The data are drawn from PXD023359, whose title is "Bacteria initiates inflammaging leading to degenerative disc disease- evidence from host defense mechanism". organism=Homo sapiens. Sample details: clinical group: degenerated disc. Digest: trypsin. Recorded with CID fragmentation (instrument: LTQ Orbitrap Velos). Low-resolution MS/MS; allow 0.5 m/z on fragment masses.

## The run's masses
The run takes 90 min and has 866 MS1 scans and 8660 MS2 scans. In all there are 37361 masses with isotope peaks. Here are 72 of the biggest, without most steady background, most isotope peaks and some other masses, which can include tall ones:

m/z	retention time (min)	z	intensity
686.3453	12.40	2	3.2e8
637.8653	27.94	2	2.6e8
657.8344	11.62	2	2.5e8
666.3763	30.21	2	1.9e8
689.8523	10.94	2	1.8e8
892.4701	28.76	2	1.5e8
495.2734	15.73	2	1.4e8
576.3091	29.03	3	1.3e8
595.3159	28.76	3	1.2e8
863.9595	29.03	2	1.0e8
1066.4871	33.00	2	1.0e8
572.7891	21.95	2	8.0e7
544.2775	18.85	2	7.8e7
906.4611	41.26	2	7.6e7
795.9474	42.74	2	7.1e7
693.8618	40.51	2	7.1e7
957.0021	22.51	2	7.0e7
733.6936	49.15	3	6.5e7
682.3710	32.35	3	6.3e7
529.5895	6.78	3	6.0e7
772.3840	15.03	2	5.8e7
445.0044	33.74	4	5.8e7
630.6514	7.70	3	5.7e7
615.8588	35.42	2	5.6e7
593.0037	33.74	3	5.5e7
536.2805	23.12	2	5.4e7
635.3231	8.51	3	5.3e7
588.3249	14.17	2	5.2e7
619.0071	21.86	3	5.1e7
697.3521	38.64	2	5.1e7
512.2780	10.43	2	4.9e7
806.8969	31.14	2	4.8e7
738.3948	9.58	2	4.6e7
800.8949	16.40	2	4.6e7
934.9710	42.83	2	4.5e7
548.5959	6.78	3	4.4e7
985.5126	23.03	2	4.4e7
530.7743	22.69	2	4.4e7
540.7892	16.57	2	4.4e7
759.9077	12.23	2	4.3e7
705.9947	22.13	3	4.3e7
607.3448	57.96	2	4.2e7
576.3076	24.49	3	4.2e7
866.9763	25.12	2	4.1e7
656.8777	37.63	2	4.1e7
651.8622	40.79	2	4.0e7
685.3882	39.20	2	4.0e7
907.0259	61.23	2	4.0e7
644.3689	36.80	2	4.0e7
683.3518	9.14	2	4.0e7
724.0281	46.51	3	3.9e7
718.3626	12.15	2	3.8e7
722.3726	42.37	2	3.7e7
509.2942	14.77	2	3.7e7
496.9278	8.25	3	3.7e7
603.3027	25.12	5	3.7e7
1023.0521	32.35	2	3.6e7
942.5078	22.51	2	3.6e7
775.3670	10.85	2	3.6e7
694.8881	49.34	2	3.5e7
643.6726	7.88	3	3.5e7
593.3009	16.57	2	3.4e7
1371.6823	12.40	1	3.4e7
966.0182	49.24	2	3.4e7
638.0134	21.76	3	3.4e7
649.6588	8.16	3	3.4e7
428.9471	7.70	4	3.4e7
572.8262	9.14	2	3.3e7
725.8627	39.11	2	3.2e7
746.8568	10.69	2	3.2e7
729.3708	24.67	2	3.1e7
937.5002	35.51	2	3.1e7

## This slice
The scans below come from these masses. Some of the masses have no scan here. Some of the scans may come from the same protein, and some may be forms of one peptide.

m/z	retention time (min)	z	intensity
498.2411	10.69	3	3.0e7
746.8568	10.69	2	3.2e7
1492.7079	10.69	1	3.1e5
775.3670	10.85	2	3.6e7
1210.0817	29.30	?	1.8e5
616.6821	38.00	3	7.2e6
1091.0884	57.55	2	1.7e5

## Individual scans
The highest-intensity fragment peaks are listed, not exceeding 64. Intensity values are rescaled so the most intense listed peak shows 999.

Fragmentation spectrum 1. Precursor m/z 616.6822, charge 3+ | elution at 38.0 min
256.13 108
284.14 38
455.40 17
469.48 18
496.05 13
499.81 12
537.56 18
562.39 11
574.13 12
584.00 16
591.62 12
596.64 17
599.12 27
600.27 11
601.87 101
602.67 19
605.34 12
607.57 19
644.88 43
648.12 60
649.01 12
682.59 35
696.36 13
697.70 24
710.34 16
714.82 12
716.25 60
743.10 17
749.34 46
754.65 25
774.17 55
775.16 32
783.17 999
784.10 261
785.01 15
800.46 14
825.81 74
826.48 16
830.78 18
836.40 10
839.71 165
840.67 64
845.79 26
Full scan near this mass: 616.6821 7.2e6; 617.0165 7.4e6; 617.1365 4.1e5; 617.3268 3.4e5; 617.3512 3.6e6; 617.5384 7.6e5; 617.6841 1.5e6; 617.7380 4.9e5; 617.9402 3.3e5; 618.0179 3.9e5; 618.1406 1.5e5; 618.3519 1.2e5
Peptide: (+57.02)-LLGNVLVC(+71.04)VLAHHFGK (80%)
Protein: Hemoglobin subunit beta (HBB, P68871) (or a close relative), if the peptide is right
Peak assignments: y11++ (648.12), y12++ (697.70), y13++ (754.65), y14++ (783.17), y15++ (839.71), b2+ (284.14), a2+ (256.13)

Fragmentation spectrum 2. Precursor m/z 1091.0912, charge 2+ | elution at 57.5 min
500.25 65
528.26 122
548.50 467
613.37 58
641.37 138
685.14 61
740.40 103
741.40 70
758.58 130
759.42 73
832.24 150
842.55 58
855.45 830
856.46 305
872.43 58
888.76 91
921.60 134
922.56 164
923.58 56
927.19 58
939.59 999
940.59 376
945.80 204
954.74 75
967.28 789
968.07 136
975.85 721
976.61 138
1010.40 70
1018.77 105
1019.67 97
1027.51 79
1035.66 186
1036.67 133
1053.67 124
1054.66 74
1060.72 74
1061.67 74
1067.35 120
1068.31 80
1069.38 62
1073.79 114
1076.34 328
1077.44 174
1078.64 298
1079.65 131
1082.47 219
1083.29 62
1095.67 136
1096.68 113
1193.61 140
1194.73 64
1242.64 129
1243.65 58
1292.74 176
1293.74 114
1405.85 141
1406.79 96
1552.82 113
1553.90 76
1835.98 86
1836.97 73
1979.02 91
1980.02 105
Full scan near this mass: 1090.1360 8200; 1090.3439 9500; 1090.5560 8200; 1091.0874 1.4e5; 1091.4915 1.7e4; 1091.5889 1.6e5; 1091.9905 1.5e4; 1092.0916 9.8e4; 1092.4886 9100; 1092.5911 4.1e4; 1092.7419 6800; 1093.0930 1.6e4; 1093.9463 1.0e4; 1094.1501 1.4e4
Peptide: (+57.02)-SSPPWFIVDRPFLFFIR (80%)
Protein: Glia-derived nexin (SERPINE2, P07093), if the peptide is right
Peak assignments: y6+ (842.55), y7+ (939.59), y8+ (1095.67), y8++ (548.50), y14++ (927.19), y15++ (975.85), b7+ (872.43), b10+ (1242.64), y7-H2O+ (921.60), y7-NH3+ (922.56), y8-NH3+ (1078.64), y9-NH3+ (1193.61), y10-NH3+ (1292.74), y11-NH3+ (1405.85), y12-NH3+ (1552.82), y14-NH3+ (1835.98), a16+ (1979.02), y7-NH3+ isotope (923.58), y7+ isotope (940.59), y8-NH3+ isotope (1079.65), y8+ isotope (1096.68), y9-NH3+ isotope (1194.73), b10+ isotope (1243.65), y10-NH3+ isotope (1293.74), y11-NH3+ isotope (1406.79), y12-NH3+ isotope (1553.90), y14-NH3+ isotope (1836.97)

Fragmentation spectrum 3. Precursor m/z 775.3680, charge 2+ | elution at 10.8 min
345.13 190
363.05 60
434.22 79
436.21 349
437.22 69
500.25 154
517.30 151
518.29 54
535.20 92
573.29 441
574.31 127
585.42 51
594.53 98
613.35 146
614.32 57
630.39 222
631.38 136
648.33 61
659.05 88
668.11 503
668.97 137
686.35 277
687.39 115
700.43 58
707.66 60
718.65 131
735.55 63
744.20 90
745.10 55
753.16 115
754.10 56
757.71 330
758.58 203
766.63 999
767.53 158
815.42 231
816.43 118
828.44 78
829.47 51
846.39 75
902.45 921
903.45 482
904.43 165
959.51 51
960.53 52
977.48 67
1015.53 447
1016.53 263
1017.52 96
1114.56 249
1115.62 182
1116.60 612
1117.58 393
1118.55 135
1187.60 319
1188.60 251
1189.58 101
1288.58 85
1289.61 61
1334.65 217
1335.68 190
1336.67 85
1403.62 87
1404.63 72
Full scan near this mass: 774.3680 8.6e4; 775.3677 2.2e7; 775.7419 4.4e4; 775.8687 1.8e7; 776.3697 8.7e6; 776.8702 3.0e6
Peptide: (+57.02)-GTFATLSELHC(+71.04)DK (70%)
Protein: Hemoglobin subunit beta (HBB, P68871) (or a close relative), if the peptide is right
Peak assignments: y3+ (436.21), y4+ (573.29), y5+ (686.35), y6+ (815.42), y7+ (902.45), y8+ (1015.53), y9+ (1116.60), y10+ (1187.60), y10++ (594.53), y11+ (1334.65), y11++ (668.11), y12++ (718.65), b3+ (363.05), b4+ (434.22), b5+ (535.20), b6+ (648.33), b7+ (735.55), b9+ (977.48), b10+ (1114.56), b11+ (1288.58), b12+ (1403.62), y10-H2O++ (585.42), b3-H2O+ (345.13), b5-H2O+ (517.30), b6-H2O+ (630.39), b8-H2O+ (846.39), b9-H2O+ (959.51), b9-NH3+ (960.53), parent-H2O++ (766.63), y3+ isotope (437.22), y4+ isotope (574.31), y5+ isotope (687.39), y6+ isotope (816.43), y7+ isotope (903.45), y8+ isotope (1016.53), b10+ isotope (1115.62), y9+ isotope (1117.58), y10+ isotope (1188.60), b11+ isotope (1289.61), y11+ isotope (1335.68), b12+ isotope (1404.63)

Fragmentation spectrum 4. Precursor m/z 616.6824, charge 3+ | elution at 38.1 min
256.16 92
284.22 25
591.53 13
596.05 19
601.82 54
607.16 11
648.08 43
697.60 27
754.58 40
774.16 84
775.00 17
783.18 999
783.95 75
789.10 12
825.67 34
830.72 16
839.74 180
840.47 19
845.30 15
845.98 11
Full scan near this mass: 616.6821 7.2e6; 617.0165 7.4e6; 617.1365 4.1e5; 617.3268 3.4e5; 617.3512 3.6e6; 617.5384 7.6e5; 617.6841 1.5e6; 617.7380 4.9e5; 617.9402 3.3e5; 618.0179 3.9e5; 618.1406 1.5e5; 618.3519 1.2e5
Peptide: (+57.02)-LLGNVLVC(+71.04)VLAHHFGK (35%)
Protein: Hemoglobin subunit beta (HBB, P68871) (or a close relative), if the peptide is right
Peak assignments: y11++ (648.08), y12++ (697.60), y13++ (754.58), y14++ (783.18), y15++ (839.74), b2+ (284.22), a2+ (256.16), y14-H2O++ or y14-NH3++ (774.16)

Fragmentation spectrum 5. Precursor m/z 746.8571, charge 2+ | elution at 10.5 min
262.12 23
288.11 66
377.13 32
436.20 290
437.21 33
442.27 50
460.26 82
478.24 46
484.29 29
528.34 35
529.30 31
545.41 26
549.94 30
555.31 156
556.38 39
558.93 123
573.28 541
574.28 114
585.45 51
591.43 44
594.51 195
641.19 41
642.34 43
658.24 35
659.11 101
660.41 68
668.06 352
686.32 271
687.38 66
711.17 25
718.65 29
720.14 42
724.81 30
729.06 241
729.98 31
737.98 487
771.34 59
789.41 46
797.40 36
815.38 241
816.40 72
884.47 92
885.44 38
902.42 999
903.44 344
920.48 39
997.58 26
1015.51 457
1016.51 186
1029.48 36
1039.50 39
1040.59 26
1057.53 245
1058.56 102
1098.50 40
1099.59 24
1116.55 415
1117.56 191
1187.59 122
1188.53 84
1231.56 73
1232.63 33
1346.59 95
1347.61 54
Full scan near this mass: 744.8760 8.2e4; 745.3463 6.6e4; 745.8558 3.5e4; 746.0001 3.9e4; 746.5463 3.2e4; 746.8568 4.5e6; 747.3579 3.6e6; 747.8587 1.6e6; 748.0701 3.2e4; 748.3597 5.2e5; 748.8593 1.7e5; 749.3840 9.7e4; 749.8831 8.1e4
Peptide: GTFATLSELHC(+71.04)DK (99%)
Protein: Hemoglobin subunit beta (HBB, P68871) (or a close relative)
Peak assignments: y2+ (262.12), y3+ (436.20), y4+ (573.28), y5+ (686.32), y6+ (815.38), y7+ (902.42), y8+ (1015.51), y9+ (1116.55), y9++ (558.93), y10+ (1187.59), y10++ (594.51), y11++ (668.06), b4+ (377.13), b5+ (478.24), b6+ (591.43), b9+ (920.48), b10+ (1057.53), b11+ (1231.56), b12+ (1346.59), y4-H2O+ (555.31), y6-H2O+ (797.40), y7-H2O+ (884.47), y8-H2O+ (997.58), y9-H2O+ (1098.50), y11-H2O++ (659.11), b3-H2O+ (288.11), b5-H2O+ (460.26), b7-H2O+ (660.41), b8-H2O+ (789.41), b10-H2O+ (1039.50), parent-H2O++ (737.98), y3+ isotope (437.21), y4-H2O+ isotope (556.38), y4+ isotope (574.28), y5+ isotope (687.38), y6+ isotope (816.40), y7+ isotope (903.44), y8+ isotope (1016.51), b10-H2O+ isotope (1040.59), b10+ isotope (1058.56), y9+ isotope (1117.56), y10+ isotope (1188.53), b11+ isotope (1232.63), b12+ isotope (1347.61)

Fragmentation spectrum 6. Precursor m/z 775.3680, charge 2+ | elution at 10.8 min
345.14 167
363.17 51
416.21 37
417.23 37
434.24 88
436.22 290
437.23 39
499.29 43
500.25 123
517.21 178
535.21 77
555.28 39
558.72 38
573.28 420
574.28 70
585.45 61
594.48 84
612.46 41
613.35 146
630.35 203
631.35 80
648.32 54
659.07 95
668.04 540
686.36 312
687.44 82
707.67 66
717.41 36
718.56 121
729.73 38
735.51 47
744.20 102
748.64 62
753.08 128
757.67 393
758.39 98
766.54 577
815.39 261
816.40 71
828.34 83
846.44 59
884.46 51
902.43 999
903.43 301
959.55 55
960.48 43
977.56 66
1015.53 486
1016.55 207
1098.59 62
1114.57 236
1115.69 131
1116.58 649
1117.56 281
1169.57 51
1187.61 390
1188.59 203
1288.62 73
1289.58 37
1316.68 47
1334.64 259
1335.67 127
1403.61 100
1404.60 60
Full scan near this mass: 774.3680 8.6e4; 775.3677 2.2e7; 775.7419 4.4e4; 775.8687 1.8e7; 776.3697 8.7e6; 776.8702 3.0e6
Against scan 5, this peptide measures about 57.02 Da heavier. Shared peaks include scan 5's y6+, y7+, y8+, y9+, y9++, y10+, y10++ and y11++. Shifted by that mass: scan 5's b4+ to 434.24, b5+ to 535.21, b6+ to 648.32, b9+ to 977.56, b10+ to 1114.57.
Peptide: (+57.02)-GTFATLSELHC(+71.04)DK (70%)
Protein: Hemoglobin subunit beta (HBB, P68871) (or a close relative), if the peptide is right
Peak assignments: y3+ (436.22), y4+ (573.28), y5+ (686.36), y6+ (815.39), y7+ (902.43), y8+ (1015.53), y9+ (1116.58), y9++ (558.72), y10+ (1187.61), y10++ (594.48), y11+ (1334.64), y11++ (668.04), y12++ (718.56), b3+ (363.17), b4+ (434.24), b5+ (535.21), b6+ (648.32), b7+ (735.51), b9+ (977.56), b10+ (1114.57), b11+ (1288.62), b12+ (1403.61), y4-H2O+ (555.28), y7-H2O+ (884.46), y8-H2O++ (499.29), y9-H2O+ (1098.59), y10-H2O+ (1169.57), y11-H2O+ (1316.68), y11-H2O++ (659.07), b3-H2O+ (345.14), b4-H2O+ (416.21), b4-NH3+ (417.23), b5-H2O+ (517.21), b6-H2O+ (630.35), b7-H2O+ (717.41), b8-H2O+ (846.44), b9-H2O+ (959.55), parent-H2O++ (766.54), y3+ isotope (437.23), y4+ isotope (574.28), y5+ isotope (687.44), y6+ isotope (816.40), y7+ isotope (903.43), b9-H2O+ isotope (960.48), y8+ isotope (1016.55), b10+ isotope (1115.69), y9+ isotope (1117.56), y10+ isotope (1188.59), b11+ isotope (1289.58), y11+ isotope (1335.67), b12+ isotope (1404.60)

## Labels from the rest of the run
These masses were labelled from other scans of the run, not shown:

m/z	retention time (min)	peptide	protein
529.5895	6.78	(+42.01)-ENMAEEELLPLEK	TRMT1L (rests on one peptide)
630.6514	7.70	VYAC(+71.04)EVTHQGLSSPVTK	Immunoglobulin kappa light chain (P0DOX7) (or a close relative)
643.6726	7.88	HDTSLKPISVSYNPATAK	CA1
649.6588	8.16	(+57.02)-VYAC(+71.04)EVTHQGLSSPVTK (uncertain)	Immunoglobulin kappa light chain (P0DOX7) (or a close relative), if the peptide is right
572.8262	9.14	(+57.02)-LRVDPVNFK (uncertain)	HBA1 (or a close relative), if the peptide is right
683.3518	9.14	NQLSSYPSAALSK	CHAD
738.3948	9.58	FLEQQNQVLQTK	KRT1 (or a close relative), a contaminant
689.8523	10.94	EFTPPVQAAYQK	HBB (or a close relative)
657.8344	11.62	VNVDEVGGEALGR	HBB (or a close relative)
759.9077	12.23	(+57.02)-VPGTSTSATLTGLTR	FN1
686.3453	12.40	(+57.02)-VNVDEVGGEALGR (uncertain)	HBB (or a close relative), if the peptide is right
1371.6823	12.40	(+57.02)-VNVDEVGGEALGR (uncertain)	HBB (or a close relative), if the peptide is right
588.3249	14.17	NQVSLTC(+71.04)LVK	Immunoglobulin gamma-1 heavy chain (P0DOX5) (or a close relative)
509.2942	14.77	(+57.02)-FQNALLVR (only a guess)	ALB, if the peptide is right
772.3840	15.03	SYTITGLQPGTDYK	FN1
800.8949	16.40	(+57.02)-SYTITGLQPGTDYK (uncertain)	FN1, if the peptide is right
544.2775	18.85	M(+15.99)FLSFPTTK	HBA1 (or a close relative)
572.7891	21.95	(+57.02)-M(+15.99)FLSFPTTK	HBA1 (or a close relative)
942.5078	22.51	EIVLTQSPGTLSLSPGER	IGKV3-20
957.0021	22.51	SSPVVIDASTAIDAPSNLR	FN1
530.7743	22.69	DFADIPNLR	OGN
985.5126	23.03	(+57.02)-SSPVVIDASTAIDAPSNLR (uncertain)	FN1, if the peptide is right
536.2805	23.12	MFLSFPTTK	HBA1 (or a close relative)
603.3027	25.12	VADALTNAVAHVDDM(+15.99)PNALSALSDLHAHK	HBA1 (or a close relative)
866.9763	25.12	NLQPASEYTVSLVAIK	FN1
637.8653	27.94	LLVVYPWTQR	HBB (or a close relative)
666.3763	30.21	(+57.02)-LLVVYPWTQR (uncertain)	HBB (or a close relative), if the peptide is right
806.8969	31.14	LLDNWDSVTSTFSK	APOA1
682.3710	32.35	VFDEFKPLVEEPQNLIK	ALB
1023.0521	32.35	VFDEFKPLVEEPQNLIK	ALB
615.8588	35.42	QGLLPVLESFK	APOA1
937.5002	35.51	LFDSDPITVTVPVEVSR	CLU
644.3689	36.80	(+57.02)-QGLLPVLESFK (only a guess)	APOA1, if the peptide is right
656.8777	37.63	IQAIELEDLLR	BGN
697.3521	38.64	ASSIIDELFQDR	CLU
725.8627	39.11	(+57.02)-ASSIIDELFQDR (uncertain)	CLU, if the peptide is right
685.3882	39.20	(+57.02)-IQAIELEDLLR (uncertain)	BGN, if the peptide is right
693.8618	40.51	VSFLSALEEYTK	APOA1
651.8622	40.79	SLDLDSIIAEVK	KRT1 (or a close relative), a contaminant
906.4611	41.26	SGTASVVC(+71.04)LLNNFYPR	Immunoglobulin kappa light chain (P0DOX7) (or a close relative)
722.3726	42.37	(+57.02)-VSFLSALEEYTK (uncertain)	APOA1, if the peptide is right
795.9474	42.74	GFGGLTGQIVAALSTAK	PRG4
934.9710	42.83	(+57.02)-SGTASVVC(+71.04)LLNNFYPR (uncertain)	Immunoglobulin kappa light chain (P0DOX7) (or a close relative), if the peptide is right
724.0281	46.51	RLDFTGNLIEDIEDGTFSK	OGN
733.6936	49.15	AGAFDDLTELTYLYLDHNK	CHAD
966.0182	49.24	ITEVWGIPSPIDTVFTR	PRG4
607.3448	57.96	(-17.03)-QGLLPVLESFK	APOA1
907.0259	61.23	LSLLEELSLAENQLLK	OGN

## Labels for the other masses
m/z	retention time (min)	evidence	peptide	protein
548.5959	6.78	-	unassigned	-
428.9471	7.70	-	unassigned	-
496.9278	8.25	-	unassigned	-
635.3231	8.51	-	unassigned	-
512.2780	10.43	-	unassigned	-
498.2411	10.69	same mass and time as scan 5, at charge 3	GTFATLSELHC(+71.04)DK	HBB (or a close relative)
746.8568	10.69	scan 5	GTFATLSELHC(+71.04)DK	HBB (or a close relative)
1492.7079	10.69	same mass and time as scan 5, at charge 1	GTFATLSELHC(+71.04)DK	HBB (or a close relative)
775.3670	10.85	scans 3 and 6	(+57.02)-GTFATLSELHC(+71.04)DK (uncertain)	HBB (or a close relative), if the peptide is right
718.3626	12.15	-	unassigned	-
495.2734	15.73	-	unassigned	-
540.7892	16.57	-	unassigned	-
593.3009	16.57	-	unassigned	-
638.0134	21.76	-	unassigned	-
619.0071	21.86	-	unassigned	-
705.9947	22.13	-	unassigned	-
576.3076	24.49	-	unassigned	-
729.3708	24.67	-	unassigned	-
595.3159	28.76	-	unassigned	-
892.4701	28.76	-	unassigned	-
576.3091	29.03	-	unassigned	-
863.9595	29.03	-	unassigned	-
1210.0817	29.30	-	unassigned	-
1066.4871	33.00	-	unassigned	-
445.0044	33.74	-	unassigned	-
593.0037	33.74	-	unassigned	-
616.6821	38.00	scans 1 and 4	(+57.02)-LLGNVLVC(+71.04)VLAHHFGK (uncertain)	HBB (or a close relative), if the peptide is right
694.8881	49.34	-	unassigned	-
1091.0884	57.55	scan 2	(+57.02)-SSPPWFIVDRPFLFFIR (uncertain)	SERPINE2, if the peptide is right